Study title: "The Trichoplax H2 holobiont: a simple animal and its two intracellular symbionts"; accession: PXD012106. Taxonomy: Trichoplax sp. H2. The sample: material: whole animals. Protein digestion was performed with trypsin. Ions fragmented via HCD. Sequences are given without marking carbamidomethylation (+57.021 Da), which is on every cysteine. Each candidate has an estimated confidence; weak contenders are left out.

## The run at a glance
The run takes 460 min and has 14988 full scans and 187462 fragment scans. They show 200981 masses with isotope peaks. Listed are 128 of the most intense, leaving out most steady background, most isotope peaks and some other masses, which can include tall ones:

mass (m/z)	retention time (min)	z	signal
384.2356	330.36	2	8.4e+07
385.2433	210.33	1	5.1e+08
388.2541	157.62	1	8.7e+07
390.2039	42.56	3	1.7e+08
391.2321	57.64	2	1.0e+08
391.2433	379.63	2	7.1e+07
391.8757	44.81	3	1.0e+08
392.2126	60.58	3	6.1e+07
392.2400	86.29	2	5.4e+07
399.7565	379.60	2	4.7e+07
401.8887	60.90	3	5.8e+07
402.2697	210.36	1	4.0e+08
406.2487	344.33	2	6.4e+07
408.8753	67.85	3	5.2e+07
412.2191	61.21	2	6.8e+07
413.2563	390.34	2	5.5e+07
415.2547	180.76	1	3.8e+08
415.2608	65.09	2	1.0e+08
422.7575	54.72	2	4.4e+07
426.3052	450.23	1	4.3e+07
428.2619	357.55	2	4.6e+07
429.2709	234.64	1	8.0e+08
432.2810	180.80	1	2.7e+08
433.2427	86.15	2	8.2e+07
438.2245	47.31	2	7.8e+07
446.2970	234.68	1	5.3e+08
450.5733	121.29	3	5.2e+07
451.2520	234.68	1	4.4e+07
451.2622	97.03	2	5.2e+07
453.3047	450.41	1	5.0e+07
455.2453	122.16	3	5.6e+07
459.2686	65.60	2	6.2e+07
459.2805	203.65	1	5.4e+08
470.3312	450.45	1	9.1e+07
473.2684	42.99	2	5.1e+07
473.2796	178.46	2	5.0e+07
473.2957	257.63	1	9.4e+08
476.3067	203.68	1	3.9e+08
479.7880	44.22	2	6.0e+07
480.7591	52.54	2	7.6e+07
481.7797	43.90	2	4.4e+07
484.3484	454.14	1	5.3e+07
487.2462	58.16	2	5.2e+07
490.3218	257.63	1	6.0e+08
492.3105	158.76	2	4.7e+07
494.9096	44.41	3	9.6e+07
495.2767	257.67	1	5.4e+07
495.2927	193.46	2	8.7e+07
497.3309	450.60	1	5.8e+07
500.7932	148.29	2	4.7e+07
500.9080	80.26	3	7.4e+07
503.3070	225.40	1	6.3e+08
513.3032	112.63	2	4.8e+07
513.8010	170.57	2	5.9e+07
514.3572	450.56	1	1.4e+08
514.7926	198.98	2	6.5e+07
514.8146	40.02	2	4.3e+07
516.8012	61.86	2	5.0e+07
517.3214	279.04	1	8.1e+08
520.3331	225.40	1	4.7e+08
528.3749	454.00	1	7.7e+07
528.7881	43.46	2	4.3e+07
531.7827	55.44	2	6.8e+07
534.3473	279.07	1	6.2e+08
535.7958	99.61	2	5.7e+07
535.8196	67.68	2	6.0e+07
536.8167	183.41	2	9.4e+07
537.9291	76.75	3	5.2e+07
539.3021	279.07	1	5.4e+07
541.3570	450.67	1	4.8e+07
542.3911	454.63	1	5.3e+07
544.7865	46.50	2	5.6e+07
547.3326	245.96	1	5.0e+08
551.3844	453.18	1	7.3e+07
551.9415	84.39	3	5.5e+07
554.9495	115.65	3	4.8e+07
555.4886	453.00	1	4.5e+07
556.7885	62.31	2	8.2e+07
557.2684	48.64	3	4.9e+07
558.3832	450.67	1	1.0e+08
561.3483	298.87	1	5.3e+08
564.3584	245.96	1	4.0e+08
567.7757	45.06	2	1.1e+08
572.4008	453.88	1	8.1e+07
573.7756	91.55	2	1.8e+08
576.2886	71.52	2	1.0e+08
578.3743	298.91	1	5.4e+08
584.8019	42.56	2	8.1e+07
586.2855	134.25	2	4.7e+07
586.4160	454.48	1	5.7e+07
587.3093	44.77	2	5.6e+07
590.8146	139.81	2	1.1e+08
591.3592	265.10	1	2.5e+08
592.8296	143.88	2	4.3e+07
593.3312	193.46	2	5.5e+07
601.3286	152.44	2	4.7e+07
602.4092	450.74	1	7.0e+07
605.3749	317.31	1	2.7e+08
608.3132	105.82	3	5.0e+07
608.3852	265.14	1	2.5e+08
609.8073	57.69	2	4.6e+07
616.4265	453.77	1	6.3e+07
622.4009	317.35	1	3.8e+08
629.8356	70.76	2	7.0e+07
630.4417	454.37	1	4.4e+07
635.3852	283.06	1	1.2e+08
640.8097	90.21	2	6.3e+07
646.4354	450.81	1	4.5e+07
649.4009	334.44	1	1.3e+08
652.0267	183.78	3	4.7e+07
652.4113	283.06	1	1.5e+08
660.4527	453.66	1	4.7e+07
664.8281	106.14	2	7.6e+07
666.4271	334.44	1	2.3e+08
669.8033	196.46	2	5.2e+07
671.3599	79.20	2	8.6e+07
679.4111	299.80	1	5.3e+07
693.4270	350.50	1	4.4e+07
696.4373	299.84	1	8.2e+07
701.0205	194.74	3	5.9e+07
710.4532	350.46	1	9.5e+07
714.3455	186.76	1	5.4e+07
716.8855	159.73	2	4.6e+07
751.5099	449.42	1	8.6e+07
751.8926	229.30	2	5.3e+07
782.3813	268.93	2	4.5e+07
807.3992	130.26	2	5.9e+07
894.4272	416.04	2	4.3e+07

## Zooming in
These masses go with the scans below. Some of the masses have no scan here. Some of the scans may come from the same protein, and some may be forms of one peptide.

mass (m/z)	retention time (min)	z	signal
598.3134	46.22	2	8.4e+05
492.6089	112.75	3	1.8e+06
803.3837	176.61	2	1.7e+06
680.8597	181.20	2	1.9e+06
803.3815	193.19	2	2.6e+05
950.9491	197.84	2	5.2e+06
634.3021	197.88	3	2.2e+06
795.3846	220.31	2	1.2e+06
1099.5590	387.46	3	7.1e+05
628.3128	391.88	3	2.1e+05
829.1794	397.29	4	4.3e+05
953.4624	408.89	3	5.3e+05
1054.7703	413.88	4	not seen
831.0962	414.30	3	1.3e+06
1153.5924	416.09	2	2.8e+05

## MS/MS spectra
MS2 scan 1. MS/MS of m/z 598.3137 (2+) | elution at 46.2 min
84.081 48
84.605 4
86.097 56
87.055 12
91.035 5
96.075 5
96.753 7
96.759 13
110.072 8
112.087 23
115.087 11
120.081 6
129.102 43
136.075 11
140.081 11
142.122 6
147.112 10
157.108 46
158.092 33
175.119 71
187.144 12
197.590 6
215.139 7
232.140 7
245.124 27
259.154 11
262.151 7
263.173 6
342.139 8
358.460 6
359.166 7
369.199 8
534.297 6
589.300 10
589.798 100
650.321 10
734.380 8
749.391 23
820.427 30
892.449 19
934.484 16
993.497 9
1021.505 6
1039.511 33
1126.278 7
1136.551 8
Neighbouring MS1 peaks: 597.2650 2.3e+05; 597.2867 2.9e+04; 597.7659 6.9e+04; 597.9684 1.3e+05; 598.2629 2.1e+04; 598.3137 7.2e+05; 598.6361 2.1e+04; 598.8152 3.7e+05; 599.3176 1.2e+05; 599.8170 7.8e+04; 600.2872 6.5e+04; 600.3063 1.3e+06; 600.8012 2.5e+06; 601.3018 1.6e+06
Best hit: RFGTSTVANSR (high)
Protein: 10-formyltetrahydrofolate dehydrogenase (TRIADDRAFT_37496, B3RUH8, Trichoplax adhaerens)
Ions assigned:
mz,ion
175.12,y1
262.15,y2
734.38,y7
892.45,y9
1039.51,y10
650.32,b6
749.39,b7
820.43,b8
934.48,b9
1021.51,b10
157.11,y1-H2O
158.09,y1-NH3
245.12,y2-NH3
359.17,y3-NH3
589.30,prec-H2O^2
589.80,prec-NH3^2
87.06,Imm-N
112.09,Imm-R-NH3
120.08,Imm-F

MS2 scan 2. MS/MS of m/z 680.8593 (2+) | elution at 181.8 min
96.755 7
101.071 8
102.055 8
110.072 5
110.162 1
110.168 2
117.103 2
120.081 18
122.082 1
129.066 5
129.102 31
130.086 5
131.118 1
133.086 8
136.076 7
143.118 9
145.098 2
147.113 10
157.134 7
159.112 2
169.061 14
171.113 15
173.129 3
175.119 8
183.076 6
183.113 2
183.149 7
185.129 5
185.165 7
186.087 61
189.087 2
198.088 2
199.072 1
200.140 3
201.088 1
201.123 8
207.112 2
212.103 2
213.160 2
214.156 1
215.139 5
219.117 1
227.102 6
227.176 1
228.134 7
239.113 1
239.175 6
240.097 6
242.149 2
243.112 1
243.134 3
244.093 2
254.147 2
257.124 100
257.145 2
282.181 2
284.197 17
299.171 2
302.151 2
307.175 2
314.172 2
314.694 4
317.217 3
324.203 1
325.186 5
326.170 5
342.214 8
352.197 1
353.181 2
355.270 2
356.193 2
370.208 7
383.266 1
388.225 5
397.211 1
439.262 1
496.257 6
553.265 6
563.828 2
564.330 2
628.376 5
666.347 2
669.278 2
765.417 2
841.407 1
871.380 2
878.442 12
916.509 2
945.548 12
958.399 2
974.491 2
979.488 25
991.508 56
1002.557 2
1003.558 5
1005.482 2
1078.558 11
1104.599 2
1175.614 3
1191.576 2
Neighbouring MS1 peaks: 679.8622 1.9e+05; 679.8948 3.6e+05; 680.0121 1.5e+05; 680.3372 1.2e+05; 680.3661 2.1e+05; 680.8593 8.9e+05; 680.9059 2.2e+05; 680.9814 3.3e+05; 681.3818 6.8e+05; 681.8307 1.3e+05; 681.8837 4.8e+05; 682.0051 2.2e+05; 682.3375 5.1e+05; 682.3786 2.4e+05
Best hit: GQAIPEVLNEYK (high)
Protein: 10-formyltetrahydrofolate dehydrogenase (TRIADDRAFT_37496, B3RUH8, Trichoplax adhaerens)
Ions assigned:
mz,ion
147.11,y1
553.27,y4
666.35,y5
765.42,y6
991.51,y8
496.26,y8^2
1104.60,y9
186.09,b2
257.12,b3
370.21,b4
129.10,y1-H2O
130.09,y1-NH3
974.49,y8-NH3
169.06,b2-NH3
239.11,b3-H2O
240.10,b3-NH3
352.20,b4-H2O
353.18,b4-NH3
342.21,a4
157.13,AI-CO internal
185.13,AI internal
185.17,VL-CO internal
200.14,LN-CO internal
213.16,VL internal
227.10,PE internal
228.13,LN internal
244.09,NE internal
282.18,AIP internal
326.17,PEV internal
101.07,Imm-Q
102.06,Imm-E
136.08,Imm-Y

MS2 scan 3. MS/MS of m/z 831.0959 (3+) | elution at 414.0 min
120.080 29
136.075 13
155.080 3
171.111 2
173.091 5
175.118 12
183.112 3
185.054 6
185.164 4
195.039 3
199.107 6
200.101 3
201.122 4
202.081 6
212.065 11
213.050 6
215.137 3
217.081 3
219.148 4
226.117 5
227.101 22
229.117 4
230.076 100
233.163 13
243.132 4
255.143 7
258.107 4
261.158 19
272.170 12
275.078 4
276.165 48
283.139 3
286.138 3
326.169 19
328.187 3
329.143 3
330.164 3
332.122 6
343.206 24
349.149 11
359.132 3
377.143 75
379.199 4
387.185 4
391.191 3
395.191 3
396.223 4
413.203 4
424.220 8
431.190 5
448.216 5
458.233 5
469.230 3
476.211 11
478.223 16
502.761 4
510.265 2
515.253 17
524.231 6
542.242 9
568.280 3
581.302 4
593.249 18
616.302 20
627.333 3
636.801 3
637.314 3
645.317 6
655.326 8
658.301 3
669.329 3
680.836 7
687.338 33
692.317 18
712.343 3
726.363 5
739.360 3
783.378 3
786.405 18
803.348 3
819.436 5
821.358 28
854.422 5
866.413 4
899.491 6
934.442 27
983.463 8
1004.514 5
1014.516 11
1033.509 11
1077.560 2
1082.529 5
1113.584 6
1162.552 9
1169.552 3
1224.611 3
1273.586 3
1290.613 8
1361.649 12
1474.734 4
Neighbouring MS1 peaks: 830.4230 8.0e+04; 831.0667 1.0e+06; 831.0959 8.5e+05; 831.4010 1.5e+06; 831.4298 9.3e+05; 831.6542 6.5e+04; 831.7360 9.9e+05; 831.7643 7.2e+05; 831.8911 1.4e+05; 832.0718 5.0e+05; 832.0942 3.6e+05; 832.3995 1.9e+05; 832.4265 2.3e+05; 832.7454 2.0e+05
Best hit: FLYPQGINAMATAVDLVATGDAPR (high)
Protein: 10-formyltetrahydrofolate dehydrogenase (TRIADDRAFT_37496, B3RUH8, Trichoplax adhaerens)
Ions assigned:
mz,ion
175.12,y1
272.17,y2
343.21,y3
458.23,y4
515.25,y5
616.30,y6
687.34,y7
786.41,y8
899.49,y9
1014.52,y10
1113.58,y11
261.16,b2
424.22,b3
819.44,b7
1004.51,b9
255.14,y2-NH3
669.33,y7-H2O
1290.61,b12-NH3
1361.65,b13-NH3
233.16,a2
396.22,a3
283.14,PQG internal
286.14,AVD internal
328.19,VDL internal
387.19,TAVD internal
510.27,PQGIN internal
581.30,PQGINA internal
120.08,Imm-F
136.08,Imm-Y
Probable second peptide in the scan: DNFVPEVSELAQEVIEVDSDTR (3+), giving b2 230.08, y2 276.17, b3 377.14, y3 391.19, b4 476.21, y4 478.22, y5 593.25, y6 692.32, y7 821.36, y8 934.44, y9 1033.51, y10 1162.55, y13 1474.73

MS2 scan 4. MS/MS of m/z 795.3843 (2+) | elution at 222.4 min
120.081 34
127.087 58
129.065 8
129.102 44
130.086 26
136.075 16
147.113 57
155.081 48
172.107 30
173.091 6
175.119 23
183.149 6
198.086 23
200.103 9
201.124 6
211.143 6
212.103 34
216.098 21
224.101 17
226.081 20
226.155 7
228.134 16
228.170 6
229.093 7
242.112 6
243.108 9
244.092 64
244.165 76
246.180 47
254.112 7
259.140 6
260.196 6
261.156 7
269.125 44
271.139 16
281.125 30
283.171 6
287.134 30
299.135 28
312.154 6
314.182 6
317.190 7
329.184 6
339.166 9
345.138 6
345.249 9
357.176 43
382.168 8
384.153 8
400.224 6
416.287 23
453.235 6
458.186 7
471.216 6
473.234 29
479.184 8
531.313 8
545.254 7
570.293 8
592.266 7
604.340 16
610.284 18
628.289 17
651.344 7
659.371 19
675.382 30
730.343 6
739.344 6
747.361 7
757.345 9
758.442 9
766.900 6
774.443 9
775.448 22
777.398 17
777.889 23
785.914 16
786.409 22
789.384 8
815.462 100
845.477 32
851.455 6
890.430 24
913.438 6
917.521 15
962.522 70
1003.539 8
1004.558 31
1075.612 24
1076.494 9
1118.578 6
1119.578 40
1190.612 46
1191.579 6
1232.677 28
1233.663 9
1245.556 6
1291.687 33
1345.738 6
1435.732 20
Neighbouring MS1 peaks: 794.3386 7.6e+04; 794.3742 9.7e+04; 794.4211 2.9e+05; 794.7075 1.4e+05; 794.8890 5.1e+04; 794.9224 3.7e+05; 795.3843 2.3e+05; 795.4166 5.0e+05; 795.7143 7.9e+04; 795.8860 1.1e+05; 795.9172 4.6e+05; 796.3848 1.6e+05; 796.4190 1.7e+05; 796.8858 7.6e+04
Best hit: GASAINWTIMEGDPK (high)
Protein: 10-formyltetrahydrofolate dehydrogenase (TRIADDRAFT_37496, B3RUH8, Trichoplax adhaerens)
Ions assigned:
mz,ion
147.11,y1
244.17,y2
545.25,y5
789.38,y7
890.43,y8
1076.49,y9
129.07,b2
216.10,b3
287.13,b4
400.22,b5
129.10,y1-H2O
130.09,y1-NH3
226.16,y2-H2O
198.09,b3-H2O
269.13,b4-H2O
259.14,a4
Probable second peptide in the scan: GPGSTDLFGVQDAVVK (2+), giving b2 155.08, b3 212.10, y2 246.18, b4 299.14, y3 345.25, y4 416.29, y5 531.31, b7 628.29, y6 659.37, y7 758.44, y8 815.46, y10 1075.61, y12 1291.69, y14 1435.73

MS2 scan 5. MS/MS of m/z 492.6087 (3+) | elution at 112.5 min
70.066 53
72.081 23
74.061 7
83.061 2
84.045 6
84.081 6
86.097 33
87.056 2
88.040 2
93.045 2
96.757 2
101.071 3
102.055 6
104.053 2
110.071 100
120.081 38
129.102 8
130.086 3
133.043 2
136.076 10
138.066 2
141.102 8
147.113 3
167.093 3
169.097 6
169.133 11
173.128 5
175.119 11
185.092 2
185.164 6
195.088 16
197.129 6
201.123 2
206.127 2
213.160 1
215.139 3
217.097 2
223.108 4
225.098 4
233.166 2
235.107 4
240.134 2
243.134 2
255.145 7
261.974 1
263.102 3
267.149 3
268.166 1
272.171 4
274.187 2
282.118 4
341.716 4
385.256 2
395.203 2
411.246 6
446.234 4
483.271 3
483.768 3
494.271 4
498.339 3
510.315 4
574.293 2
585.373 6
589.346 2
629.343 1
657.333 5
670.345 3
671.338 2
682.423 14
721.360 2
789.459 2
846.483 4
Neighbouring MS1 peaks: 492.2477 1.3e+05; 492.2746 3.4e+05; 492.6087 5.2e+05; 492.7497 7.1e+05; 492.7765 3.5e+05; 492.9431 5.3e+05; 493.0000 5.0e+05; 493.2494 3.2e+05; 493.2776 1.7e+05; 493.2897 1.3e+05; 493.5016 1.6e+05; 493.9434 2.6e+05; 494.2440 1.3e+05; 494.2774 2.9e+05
Best hit: HGSIVYHPSILPR (high)
Protein: 10-formyltetrahydrofolate dehydrogenase (TRIADDRAFT_37496, B3RUH8, Trichoplax adhaerens)
Ions assigned:
mz,ion
175.12,y1
272.17,y2
385.26,y3
498.34,y4
585.37,y5
682.42,y6
341.72,y6^2
195.09,b2
282.12,b3
395.20,b4
494.27,b5
657.33,b6
255.15,y2-NH3
589.35,y10-NH3^2
167.09,a2
629.34,a6
173.13,SI-CO internal
185.09,PS internal
185.16,IV-CO internal
201.12,SI internal
213.16,IV internal
70.07,Imm-P
72.08,Imm-V
86.10,Imm-L/I
110.07,Imm-H
136.08,Imm-Y

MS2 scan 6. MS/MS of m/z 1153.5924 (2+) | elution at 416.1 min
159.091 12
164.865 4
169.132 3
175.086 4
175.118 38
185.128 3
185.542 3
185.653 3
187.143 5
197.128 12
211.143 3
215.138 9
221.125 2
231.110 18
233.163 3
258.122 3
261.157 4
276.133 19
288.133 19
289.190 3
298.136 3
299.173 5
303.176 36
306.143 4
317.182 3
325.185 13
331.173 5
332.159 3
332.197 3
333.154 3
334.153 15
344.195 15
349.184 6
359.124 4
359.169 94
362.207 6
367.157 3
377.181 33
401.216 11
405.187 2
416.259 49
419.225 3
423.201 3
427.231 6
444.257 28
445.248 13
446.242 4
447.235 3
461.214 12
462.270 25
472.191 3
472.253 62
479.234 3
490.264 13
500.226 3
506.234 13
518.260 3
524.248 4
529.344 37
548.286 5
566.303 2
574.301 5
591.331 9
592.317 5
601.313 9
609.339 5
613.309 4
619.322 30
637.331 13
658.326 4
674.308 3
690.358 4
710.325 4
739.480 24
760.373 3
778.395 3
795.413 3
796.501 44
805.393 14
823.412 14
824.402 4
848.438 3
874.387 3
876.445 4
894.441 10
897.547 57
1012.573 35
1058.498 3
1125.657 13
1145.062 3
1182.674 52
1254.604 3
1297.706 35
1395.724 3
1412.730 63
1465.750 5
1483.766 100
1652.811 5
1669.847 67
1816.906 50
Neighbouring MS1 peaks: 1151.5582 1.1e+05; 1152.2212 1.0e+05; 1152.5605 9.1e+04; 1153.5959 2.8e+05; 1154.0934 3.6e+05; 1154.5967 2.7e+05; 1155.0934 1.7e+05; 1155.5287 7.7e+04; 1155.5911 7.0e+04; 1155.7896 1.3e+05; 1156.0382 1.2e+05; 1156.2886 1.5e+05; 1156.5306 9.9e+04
Best hit: AGFTIFWADDGLDTGPILLQR (high)
Protein: 10-formyltetrahydrofolate dehydrogenase (TRIADDRAFT_37496, B3RUH8, Trichoplax adhaerens)
Ions assigned:
mz,ion
175.12,y1
303.18,y2
416.26,y3
529.34,y4
739.48,y6
796.50,y7
897.55,y8
1012.57,y9
1125.66,y10
1182.67,y11
1297.71,y12
1412.73,y13
1483.77,y14
1669.85,y15
1816.91,y16
276.13,b3
377.18,b4
490.26,b5
637.33,b6
823.41,b7
894.44,b8
1465.75,y14-H2O
1652.81,y15-NH3
258.12,b3-H2O
359.17,b4-H2O
472.25,b5-H2O
619.32,b6-H2O
805.39,b7-H2O
349.18,a4
462.27,a5
609.34,a6
795.41,a7
187.14,TI-CO internal
197.13,TI-H2O internal
211.14,PI internal
215.14,TI internal
233.16,IF-CO internal
261.16,IF internal
288.13,GFT-H2O internal
306.14,GFT internal
334.15,FW internal
344.20,FTI-H2O internal
362.21,FTI internal
419.23,GFTI internal
447.24,IFW internal
548.29,TIFW internal
159.09,Imm-W

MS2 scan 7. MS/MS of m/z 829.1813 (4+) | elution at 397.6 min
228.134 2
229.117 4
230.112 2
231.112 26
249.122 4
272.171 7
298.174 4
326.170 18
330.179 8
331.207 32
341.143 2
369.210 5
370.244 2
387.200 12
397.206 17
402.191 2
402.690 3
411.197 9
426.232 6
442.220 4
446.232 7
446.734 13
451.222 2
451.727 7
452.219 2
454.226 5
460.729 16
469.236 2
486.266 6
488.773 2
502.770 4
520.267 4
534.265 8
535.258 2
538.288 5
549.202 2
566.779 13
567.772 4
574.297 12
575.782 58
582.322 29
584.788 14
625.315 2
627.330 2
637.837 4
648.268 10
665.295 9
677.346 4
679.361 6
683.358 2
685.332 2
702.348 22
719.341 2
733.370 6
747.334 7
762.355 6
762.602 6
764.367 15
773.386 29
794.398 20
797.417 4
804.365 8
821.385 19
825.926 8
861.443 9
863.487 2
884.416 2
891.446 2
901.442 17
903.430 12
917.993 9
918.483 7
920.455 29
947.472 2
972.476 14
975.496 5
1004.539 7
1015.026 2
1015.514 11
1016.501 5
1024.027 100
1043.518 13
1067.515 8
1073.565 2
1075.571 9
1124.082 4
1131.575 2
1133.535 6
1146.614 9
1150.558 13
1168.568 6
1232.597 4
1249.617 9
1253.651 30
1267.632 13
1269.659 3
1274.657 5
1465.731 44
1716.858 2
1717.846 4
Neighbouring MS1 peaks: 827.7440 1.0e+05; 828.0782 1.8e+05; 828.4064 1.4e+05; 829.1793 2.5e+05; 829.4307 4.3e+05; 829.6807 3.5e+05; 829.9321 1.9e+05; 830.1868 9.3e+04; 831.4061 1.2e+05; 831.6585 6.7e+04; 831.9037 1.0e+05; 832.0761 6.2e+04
Best hit: QNGHEVVGVFTVPDIAGKPDPLAAQAQQDGVR (high)
Protein: 10-formyltetrahydrofolate dehydrogenase (TRIADDRAFT_37496, B3RUH8, Trichoplax adhaerens)
Ions assigned:
mz,ion
331.21,y3
446.23,y4
574.30,y5
702.35,y6
773.39,y7
387.20,y7^2
901.44,y8
451.22,y8^2
972.48,y9
1043.52,y10
1253.65,y12
627.33,y12^2
1465.73,y14
733.37,y14^2
797.42,y15^2
825.93,y16^2
861.44,y17^2
917.99,y18^2
975.50,y19^2
1024.03,y20^2
1073.57,y21^2
1124.08,y22^2
665.30,b6
764.37,b7
821.39,b8
411.20,b8^2
920.46,b9
460.73,b9^2
1067.52,b10
534.27,b10^2
1168.57,b11
584.79,b11^2
1267.63,b12
884.42,y8-NH3
442.22,y8-H2O^2
1015.03,y20-H2O^2
1015.51,y20-NH3^2
549.20,b5-NH3
648.27,b6-NH3
747.33,b7-NH3
804.37,b8-NH3
402.19,b8-H2O^2
903.43,b9-NH3
451.73,b9-H2O^2
452.22,b9-NH3^2
1150.56,b11-H2O
575.78,b11-H2O^2
1249.62,b12-H2O
625.32,b12-H2O^2
229.12,EV internal
231.11,FT-H2O internal
249.12,FT internal
298.17,TVP internal
326.17,PDI internal
370.24,IAGK internal
397.21,PDIA internal
454.23,PDIAG internal
582.32,PDIAGK internal

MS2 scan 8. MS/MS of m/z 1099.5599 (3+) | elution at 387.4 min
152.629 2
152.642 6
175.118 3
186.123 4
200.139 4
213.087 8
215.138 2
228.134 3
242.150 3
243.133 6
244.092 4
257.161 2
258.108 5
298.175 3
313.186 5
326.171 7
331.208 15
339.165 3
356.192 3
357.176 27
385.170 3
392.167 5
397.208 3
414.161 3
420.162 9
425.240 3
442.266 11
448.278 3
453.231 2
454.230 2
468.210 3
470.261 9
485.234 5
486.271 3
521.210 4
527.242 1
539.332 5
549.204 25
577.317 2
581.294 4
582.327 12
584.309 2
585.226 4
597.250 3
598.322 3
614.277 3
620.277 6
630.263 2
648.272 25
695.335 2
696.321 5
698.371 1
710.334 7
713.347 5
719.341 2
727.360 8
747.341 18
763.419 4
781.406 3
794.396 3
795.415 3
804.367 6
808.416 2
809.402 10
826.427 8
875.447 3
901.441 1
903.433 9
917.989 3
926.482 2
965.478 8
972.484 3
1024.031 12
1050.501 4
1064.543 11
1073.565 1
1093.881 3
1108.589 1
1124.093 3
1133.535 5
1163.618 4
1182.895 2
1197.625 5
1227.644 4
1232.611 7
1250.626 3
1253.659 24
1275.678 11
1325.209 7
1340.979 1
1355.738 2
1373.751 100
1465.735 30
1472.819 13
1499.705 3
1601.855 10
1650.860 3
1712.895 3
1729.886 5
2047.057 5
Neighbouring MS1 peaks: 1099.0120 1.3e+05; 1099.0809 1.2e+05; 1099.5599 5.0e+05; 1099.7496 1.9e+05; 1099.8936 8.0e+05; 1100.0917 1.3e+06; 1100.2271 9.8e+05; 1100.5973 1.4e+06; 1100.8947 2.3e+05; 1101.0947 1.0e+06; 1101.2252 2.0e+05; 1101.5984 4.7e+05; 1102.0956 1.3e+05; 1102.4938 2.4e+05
Relative to scan 7, the neutral mass is about 17.04 Da lighter. The peaks in common include scan 7's y8, y9, y12, y14, y18^2, y20^2, y21^2 and y22^2. Shifted by that mass: that scan's b6 to 648.27, b7 to 747.34, b9 to 903.43.
Best hit: (pyro)-QNGHEVVGVFTVPDIAGKPDPLAAQAQQDGVR (high)
Protein: 10-formyltetrahydrofolate dehydrogenase (TRIADDRAFT_37496, B3RUH8, Trichoplax adhaerens)
Ions assigned:
mz,ion
175.12,y1
331.21,y3
901.44,y8
972.48,y9
1253.66,y12
1465.74,y14
1650.86,y16
917.99,y18^2
2047.06,y20
1024.03,y20^2
1073.57,y21^2
1124.09,y22^2
1197.63,y23^2
1275.68,y25^2
1325.21,y26^2
420.16,b4
549.20,b5
648.27,b6
747.34,b7
804.37,b8
903.43,b9
1050.50,b10
1250.63,b12
257.16,y2-NH3
630.26,b6-H2O
1133.54,b11-H2O
1232.61,b12-H2O
392.17,a4
521.21,a5
620.28,a6
1093.88,prec-NH3^3
242.15,IAG internal
298.18,TVP internal
326.17,PDI internal
397.21,PDIA internal
425.24,VPDI internal
454.23,PDIAG internal
582.33,PDIAGK internal
Probable second peptide in the scan: IENIQEVPLVVSDSVESITK (2+), giving b2 243.13, b3 357.18, y4 448.28, b4 470.26, y5 577.32, b5 598.32, b6 727.36, y7 763.42, b7 826.43, y9 965.48, y10 1064.54, y11 1163.62, y13 1373.75, y14 1472.82, y15 1601.86

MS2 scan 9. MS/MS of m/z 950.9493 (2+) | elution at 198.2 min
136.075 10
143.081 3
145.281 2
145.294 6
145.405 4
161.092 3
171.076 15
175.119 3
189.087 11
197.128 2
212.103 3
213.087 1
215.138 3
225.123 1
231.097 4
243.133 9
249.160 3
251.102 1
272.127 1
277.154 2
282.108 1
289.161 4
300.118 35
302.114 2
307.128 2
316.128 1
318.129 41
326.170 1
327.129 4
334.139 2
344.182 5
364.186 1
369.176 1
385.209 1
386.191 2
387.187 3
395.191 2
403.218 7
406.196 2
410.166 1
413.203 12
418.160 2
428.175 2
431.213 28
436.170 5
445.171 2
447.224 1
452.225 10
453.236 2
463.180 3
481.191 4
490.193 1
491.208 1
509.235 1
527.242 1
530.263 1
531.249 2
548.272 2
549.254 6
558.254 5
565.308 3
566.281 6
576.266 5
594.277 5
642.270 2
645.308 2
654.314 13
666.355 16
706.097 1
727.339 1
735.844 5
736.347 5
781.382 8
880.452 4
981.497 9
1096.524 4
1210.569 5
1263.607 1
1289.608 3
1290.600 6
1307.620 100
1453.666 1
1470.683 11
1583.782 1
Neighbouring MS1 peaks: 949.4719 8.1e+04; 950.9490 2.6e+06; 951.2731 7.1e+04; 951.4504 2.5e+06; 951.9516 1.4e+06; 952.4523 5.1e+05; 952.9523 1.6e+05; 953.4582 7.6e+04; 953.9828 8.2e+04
Best hit: STELYPNDTVDTIYNR (high)
Protein: 10-formyltetrahydrofolate dehydrogenase (TRIADDRAFT_37496, B3RUH8, Trichoplax adhaerens)
Ions assigned:
mz,ion
175.12,y1
289.16,y2
452.23,y3
565.31,y4
666.36,y5
781.38,y6
880.45,y7
981.50,y8
1096.52,y9
1210.57,y10
1307.62,y11
654.31,y11^2
1470.68,y12
735.84,y12^2
189.09,b2
318.13,b3
431.21,b4
594.28,b5
1289.61,y11-H2O
1290.60,y11-NH3
645.31,y11-H2O^2
1453.67,y12-NH3
727.34,y12-NH3^2
171.08,b2-H2O
300.12,b3-H2O
413.20,b4-H2O
576.27,b5-H2O
161.09,a2
403.22,a4
566.28,a5
197.13,TI-H2O internal
212.10,PN internal
213.09,TE-H2O internal
215.14,TI internal
225.12,EL-H2O internal
231.10,TE internal
243.13,EL internal
249.16,LY-CO internal
277.15,LY internal
326.17,TEL-H2O internal
327.13,PND internal
344.18,TEL internal
406.20,ELY internal
428.18,PNDT internal
490.19,YPND internal
527.24,PNDTV internal
642.27,PNDTVD internal
136.08,Imm-Y
736.35,y12^2 13C

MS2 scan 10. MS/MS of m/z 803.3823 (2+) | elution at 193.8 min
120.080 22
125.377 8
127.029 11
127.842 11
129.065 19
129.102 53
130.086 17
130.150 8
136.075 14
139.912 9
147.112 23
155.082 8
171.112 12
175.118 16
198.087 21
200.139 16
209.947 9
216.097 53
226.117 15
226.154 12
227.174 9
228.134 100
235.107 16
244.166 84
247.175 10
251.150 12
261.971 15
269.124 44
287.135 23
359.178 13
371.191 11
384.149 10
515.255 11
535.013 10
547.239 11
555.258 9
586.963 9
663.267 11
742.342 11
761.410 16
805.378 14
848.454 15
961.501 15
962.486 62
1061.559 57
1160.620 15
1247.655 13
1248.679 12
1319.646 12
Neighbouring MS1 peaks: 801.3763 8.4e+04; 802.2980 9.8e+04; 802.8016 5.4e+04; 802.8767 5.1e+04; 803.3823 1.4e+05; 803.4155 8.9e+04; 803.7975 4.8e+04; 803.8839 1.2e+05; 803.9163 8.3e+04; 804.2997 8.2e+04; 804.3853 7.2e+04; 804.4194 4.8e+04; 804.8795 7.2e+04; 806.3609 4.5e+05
Relative to scan 4, the neutral mass is about 16.00 Da heavier. Recurring here: that scan's b2, b3, b4, y1 and y2. Shifted by that mass: scan 4's y7 to 805.38.
Best hit: GASAINWTIM(ox)EGDPK (fairly high)
Protein: 10-formyltetrahydrofolate dehydrogenase (TRIADDRAFT_37496, B3RUH8, Trichoplax adhaerens)
Ions assigned:
mz,ion
147.11,y1
244.17,y2
805.38,y7
129.07,b2
216.10,b3
287.14,b4
129.10,y1-H2O
130.09,y1-NH3
226.15,y2-H2O
198.09,b3-H2O
269.12,b4-H2O
Probable second peptide in the scan: INMSVVNSSTGEVLR (2+), giving y1 175.12, b2 228.13, y7 761.41, y9 962.49, y10 1061.56, y11 1160.62, y12 1247.66

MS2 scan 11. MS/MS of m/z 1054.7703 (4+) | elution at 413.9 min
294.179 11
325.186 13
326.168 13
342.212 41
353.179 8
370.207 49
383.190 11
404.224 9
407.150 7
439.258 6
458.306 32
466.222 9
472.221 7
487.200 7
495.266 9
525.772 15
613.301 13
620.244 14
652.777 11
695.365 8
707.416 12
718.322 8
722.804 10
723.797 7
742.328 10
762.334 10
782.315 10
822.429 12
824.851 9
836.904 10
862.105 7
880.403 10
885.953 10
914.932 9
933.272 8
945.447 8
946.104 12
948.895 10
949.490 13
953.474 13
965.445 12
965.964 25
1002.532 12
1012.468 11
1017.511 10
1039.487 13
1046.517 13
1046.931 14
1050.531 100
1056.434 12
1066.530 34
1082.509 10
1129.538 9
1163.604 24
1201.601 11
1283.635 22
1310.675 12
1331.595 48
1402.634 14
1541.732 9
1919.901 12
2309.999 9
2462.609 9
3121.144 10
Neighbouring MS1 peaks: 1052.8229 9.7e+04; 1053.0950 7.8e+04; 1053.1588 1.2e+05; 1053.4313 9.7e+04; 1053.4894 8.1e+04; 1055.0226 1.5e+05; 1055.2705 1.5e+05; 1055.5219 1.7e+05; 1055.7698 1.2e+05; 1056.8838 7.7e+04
Best hit: GQAIPEVLNEYKEVGADLNVM(ox)PFCSQFIPMDVINHPK (low)
Protein: 10-formyltetrahydrofolate dehydrogenase (TRIADDRAFT_37496, B3RUH8, Trichoplax adhaerens), if the peptide is right
Ions assigned:
mz,ion
495.27,y4
707.42,y6
822.43,y7
953.47,y8
1050.53,y9
525.77,y9^2
1163.60,y10
1310.68,y11
965.45,y16^2
370.21,b4
695.37,b7
353.18,b4-NH3
342.21,a4
326.17,PEV internal
407.15,NEY internal
620.24,PFCSQ internal

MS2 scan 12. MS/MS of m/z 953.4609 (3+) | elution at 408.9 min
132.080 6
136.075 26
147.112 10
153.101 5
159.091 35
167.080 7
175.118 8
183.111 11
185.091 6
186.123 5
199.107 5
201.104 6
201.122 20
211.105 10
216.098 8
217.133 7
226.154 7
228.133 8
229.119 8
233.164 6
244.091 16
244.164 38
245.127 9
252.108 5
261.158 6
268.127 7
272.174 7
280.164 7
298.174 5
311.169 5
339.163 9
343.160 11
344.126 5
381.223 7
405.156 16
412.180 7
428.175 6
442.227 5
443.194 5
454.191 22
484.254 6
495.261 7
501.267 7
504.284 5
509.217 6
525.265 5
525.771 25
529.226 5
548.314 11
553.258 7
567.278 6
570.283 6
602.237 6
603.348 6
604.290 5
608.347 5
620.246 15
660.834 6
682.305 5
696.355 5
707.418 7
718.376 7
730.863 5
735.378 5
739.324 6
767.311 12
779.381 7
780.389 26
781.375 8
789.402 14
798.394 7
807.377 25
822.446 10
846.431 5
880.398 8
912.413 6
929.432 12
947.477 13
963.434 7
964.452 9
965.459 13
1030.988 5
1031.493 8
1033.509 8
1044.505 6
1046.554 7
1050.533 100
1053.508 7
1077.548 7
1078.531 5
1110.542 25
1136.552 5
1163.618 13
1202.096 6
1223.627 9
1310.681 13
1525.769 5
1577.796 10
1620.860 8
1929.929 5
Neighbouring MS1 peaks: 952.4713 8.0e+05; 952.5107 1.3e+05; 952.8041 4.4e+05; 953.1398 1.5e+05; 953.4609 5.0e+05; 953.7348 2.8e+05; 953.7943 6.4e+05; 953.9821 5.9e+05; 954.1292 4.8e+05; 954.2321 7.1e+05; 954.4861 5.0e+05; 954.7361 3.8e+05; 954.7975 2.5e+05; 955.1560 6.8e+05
Best hit: EVGADLNVMPFCSQFIPMDVINHPK (high)
Protein: 10-formyltetrahydrofolate dehydrogenase (TRIADDRAFT_37496, B3RUH8, Trichoplax adhaerens)
Ions assigned:
mz,ion
147.11,y1
244.16,y2
381.22,y3
495.26,y4
608.35,y5
707.42,y6
822.45,y7
1050.53,y9
525.77,y9^2
1163.62,y10
1310.68,y11
1525.77,y13
1929.93,y16
965.46,y16^2
1030.99,y17^2
229.12,b2
798.39,b8
929.43,b9
226.15,y2-H2O
1033.51,y9-NH3
211.11,b2-H2O
268.13,b3-H2O
339.16,b4-H2O
454.19,b5-H2O
567.28,b6-H2O
682.31,b7-NH3
780.39,b8-H2O
781.38,b8-NH3
912.41,b9-NH3
201.12,a2
216.10,SQ internal
217.13,PF-CO internal
228.13,LN internal
233.16,FI-CO internal
244.09,GAD internal
245.13,PF internal
252.11,NH internal
261.16,FI internal
343.16,DLN internal
344.13,PMD internal
405.16,PFC internal
442.23,DLNV internal
443.19,PMDV internal
620.25,PFCSQ internal
767.31,PFCSQF internal
1031.49,y17^2 13C

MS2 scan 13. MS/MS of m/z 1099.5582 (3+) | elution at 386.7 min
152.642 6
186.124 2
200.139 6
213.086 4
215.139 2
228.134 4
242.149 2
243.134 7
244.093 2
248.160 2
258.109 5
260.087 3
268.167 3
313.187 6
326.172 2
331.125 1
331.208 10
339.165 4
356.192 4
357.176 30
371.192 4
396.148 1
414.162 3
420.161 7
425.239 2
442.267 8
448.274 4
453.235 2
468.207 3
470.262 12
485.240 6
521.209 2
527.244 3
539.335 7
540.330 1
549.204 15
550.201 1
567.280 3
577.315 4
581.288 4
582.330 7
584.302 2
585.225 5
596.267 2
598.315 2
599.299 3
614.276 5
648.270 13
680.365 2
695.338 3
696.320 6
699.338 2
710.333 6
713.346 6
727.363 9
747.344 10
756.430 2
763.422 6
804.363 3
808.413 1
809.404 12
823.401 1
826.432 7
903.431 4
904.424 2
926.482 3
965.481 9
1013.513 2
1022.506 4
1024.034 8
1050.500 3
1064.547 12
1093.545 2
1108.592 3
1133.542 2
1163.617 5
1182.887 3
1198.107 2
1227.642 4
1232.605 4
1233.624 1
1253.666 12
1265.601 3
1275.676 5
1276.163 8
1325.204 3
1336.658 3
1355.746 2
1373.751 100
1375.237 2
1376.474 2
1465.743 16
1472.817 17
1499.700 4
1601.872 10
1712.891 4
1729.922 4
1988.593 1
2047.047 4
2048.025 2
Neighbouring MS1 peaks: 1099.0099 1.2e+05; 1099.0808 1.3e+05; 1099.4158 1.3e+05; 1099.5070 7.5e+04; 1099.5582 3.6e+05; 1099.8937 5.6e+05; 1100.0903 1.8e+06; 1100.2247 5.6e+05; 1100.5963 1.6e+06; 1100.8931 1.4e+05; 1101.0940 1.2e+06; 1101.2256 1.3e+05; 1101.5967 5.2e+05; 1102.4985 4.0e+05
Same precursor as scan 8. The peaks in common include that scan's b10, y3, y12, y14, y20, y20^2, y25^2 and y26^2.
Best hit: (pyro)-QNGHEVVGVFTVPDIAGKPDPLAAQAQQDGVR (fairly high)
Protein: 10-formyltetrahydrofolate dehydrogenase (TRIADDRAFT_37496, B3RUH8, Trichoplax adhaerens)
Ions assigned:
mz,ion
331.21,y3
1253.67,y12
1465.74,y14
2047.05,y20
1024.03,y20^2
1275.68,y25^2
1325.20,y26^2
420.16,b4
549.20,b5
648.27,b6
747.34,b7
804.36,b8
903.43,b9
1050.50,b10
1022.51,b20^2
1064.55,y21-H2O^2
1133.54,b11-H2O
567.28,b11-H2O^2
1232.61,b12-H2O
1013.51,b20-H2O^2
521.21,a5
1093.55,prec-H2O^3
242.15,IAG internal
326.17,PDI internal
425.24,VPDI internal
Probable second peptide in the scan: IENIQEVPLVVSDSVESITK (2+), giving b2 243.13, y2 248.16, b3 357.18, y4 448.27, b4 470.26, y5 577.32, b5 598.32, b6 727.36, y7 763.42, b7 826.43, y9 965.48, y11 1163.62, y13 1373.75, y14 1472.82, y15 1601.87, y16 1729.92

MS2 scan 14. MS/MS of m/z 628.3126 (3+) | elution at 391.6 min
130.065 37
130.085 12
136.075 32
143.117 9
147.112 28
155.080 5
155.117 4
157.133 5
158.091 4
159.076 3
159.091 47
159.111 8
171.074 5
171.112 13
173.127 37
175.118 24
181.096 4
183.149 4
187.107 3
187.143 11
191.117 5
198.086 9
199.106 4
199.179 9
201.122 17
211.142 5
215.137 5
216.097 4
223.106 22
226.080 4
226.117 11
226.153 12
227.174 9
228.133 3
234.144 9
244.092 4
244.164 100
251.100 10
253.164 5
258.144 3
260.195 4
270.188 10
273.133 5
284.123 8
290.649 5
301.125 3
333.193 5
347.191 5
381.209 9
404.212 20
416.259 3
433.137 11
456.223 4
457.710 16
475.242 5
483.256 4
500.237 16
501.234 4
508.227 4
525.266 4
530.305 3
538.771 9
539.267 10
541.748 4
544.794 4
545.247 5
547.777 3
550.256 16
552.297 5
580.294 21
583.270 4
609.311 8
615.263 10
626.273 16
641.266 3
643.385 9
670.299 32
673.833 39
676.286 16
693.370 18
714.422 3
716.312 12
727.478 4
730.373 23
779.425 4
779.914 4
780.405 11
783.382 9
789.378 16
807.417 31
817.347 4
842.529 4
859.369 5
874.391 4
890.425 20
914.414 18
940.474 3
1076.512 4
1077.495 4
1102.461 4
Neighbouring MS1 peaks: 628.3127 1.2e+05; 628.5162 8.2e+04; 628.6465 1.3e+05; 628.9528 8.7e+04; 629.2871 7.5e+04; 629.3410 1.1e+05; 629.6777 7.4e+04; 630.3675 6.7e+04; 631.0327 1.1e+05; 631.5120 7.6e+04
Compared with scan 4, the neutral mass is about 293.16 Da heavier. Recurring here: scan 4's y1, y2, y5, y7, y8 and y9. Moved by the same mass: that scan's b4 to 580.29 (b6 here), b5 to 693.37 (b7 here).
Best hit: HRGASAINWTIMEGDPK (high)
Protein: 10-formyltetrahydrofolate dehydrogenase (TRIADDRAFT_37496, B3RUH8, Trichoplax adhaerens)
Ions assigned:
mz,ion
147.11,y1
244.16,y2
545.25,y5
273.13,y5^2
676.29,y6
789.38,y7
890.43,y8
1076.51,y9
580.29,b6
290.65,b6^2
693.37,b7
347.19,b7^2
807.42,b8
404.21,b8^2
547.78,b10^2
130.09,y1-NH3
226.15,y2-H2O
538.77,b10-H2O^2
539.27,b10-NH3^2
552.30,a6
779.43,a8
198.09,GAS-H2O internal
216.10,GAS internal
433.14,MEGD internal
159.09,Imm-W

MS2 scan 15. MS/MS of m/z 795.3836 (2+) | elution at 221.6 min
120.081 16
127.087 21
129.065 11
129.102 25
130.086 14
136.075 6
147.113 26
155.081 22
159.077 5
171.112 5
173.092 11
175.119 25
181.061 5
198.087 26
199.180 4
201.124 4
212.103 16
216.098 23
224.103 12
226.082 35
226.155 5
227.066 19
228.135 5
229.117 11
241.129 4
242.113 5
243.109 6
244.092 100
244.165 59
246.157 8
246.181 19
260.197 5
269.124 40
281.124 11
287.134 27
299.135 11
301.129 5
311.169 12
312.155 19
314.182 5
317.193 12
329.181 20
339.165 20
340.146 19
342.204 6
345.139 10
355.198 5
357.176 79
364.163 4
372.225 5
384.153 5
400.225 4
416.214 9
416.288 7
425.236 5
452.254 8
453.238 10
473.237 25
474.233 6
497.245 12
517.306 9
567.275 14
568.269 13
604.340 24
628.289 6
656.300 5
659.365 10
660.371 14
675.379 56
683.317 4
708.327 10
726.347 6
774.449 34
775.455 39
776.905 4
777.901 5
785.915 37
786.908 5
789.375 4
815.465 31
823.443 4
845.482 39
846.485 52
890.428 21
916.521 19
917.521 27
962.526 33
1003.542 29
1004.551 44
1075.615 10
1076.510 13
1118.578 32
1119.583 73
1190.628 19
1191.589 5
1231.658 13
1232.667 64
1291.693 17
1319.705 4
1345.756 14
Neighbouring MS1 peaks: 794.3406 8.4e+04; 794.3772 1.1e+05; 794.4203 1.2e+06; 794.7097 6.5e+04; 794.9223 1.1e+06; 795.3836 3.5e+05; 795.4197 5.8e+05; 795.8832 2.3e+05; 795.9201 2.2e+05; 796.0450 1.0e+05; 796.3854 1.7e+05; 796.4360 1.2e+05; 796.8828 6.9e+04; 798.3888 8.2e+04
The same precursor as scan 4. Shared peaks include scan 4's b3, b4, b5, y1, y2, y7, y8 and y9.
Best hit: GASAINWTIMEGDPK (high)
Protein: 10-formyltetrahydrofolate dehydrogenase (TRIADDRAFT_37496, B3RUH8, Trichoplax adhaerens)
Ions assigned:
mz,ion
147.11,y1
244.17,y2
416.21,y4
789.38,y7
890.43,y8
1076.51,y9
129.07,b2
216.10,b3
287.13,b4
400.23,b5
129.10,y1-H2O
130.09,y1-NH3
226.16,y2-H2O
198.09,b3-H2O
269.12,b4-H2O
683.32,b7-NH3
372.23,a5
Probable second peptide in the scan: QDILDSAAVASTVAAR (2+), giving y1 175.12, b2 244.09, y2 246.16, y3 317.19, b3 357.18, y5 517.31, y6 604.34, y7 675.38, y8 774.45, y9 845.48, y10 916.52, y12 1118.58, y13 1231.66

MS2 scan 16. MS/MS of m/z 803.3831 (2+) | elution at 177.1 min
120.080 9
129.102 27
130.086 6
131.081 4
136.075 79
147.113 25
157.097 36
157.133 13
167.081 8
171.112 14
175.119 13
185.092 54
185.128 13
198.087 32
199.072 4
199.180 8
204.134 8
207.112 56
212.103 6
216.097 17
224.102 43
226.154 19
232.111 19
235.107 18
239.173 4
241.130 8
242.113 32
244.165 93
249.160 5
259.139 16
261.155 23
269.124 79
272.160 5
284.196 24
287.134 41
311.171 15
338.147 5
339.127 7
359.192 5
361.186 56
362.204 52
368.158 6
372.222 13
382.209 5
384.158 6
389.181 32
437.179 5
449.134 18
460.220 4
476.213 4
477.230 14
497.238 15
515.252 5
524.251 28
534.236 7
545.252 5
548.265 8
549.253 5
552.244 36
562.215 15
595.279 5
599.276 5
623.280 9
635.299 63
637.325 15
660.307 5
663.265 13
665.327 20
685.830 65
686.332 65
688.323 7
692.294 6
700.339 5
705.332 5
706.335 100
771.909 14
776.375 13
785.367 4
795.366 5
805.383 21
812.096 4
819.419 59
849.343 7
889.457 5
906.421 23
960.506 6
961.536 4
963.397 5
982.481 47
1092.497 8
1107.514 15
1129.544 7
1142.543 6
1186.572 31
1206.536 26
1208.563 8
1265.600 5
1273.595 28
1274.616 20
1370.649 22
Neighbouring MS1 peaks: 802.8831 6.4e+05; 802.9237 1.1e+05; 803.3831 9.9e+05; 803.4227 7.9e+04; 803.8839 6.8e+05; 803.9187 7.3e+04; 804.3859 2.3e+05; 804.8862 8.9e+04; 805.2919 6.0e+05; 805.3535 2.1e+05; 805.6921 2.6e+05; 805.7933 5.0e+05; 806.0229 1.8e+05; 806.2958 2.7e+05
The same precursor as scan 10, but 17 min earlier. Shared peaks include that scan's b3, b4, y1, y2 and y7.
Best hit: GASAINWTIM(ox)EGDPK (high)
Protein: 10-formyltetrahydrofolate dehydrogenase (TRIADDRAFT_37496, B3RUH8, Trichoplax adhaerens)
Ions assigned:
mz,ion
147.11,y1
244.17,y2
359.19,y3
545.25,y5
692.29,y6
805.38,y7
906.42,y8
1092.50,y9
1206.54,y10
216.10,b3
287.13,b4
700.34,b7
129.10,y1-H2O
130.09,y1-NH3
226.15,y2-H2O
1142.54,y10-CH4SO
198.09,b3-H2O
269.12,b4-H2O
382.21,b5-H2O
497.24,b6-NH3
259.14,a4
272.16,SAI internal
449.13,M(ox)EGD internal
Probable second peptide in the scan: YAPSGFYIASADTGGK (2+), giving y2 204.13, b2 235.11, y3 261.16, y4 362.20, b5 476.21, y5 477.23, y6 548.27, b6 623.28, y7 635.30, y8 706.34, y9 819.42, y10 982.48, y11 1129.54, y12 1186.57, y13 1273.60, y14 1370.65

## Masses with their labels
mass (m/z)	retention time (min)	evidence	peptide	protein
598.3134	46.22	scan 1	RFGTSTVANSR	10-formyltetrahydrofolate dehydrogenase (B3RUH8)
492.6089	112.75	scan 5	HGSIVYHPSILPR	10-formyltetrahydrofolate dehydrogenase (B3RUH8)
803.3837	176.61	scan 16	GASAINWTIM(ox)EGDPK	10-formyltetrahydrofolate dehydrogenase (B3RUH8)
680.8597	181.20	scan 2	GQAIPEVLNEYK	10-formyltetrahydrofolate dehydrogenase (B3RUH8)
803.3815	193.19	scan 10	GASAINWTIM(ox)EGDPK	10-formyltetrahydrofolate dehydrogenase (B3RUH8)
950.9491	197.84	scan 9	STELYPNDTVDTIYNR	10-formyltetrahydrofolate dehydrogenase (B3RUH8)
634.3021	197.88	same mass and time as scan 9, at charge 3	STELYPNDTVDTIYNR	10-formyltetrahydrofolate dehydrogenase (B3RUH8)
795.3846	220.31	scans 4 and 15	GASAINWTIMEGDPK	10-formyltetrahydrofolate dehydrogenase (B3RUH8)
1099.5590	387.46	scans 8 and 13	(pyro)-QNGHEVVGVFTVPDIAGKPDPLAAQAQQDGVR	10-formyltetrahydrofolate dehydrogenase (B3RUH8)
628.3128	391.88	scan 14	HRGASAINWTIMEGDPK	10-formyltetrahydrofolate dehydrogenase (B3RUH8)
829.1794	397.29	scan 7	QNGHEVVGVFTVPDIAGKPDPLAAQAQQDGVR	10-formyltetrahydrofolate dehydrogenase (B3RUH8)
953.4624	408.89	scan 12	EVGADLNVMPFCSQFIPMDVINHPK	10-formyltetrahydrofolate dehydrogenase (B3RUH8)
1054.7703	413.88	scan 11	GQAIPEVLNEYKEVGADLNVM(ox)PFCSQFIPMDVINHPK (uncertain)	10-formyltetrahydrofolate dehydrogenase (B3RUH8), if the peptide is right
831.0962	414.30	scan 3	FLYPQGINAMATAVDLVATGDAPR	10-formyltetrahydrofolate dehydrogenase (B3RUH8)
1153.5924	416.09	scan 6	AGFTIFWADDGLDTGPILLQR	10-formyltetrahydrofolate dehydrogenase (B3RUH8)

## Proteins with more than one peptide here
- Scans 1, 2, 3, 4, 5, 6, 7, 8, 9, 10, 12, 13, 14, 15 and 16: 10 peptides of 10-formyltetrahydrofolate dehydrogenase (TRIADDRAFT_37496, B3RUH8, Trichoplax adhaerens). These scans cover residues 10-20, 41-72 and 83-210 of its 921 residues. Scan 11 may belong here too.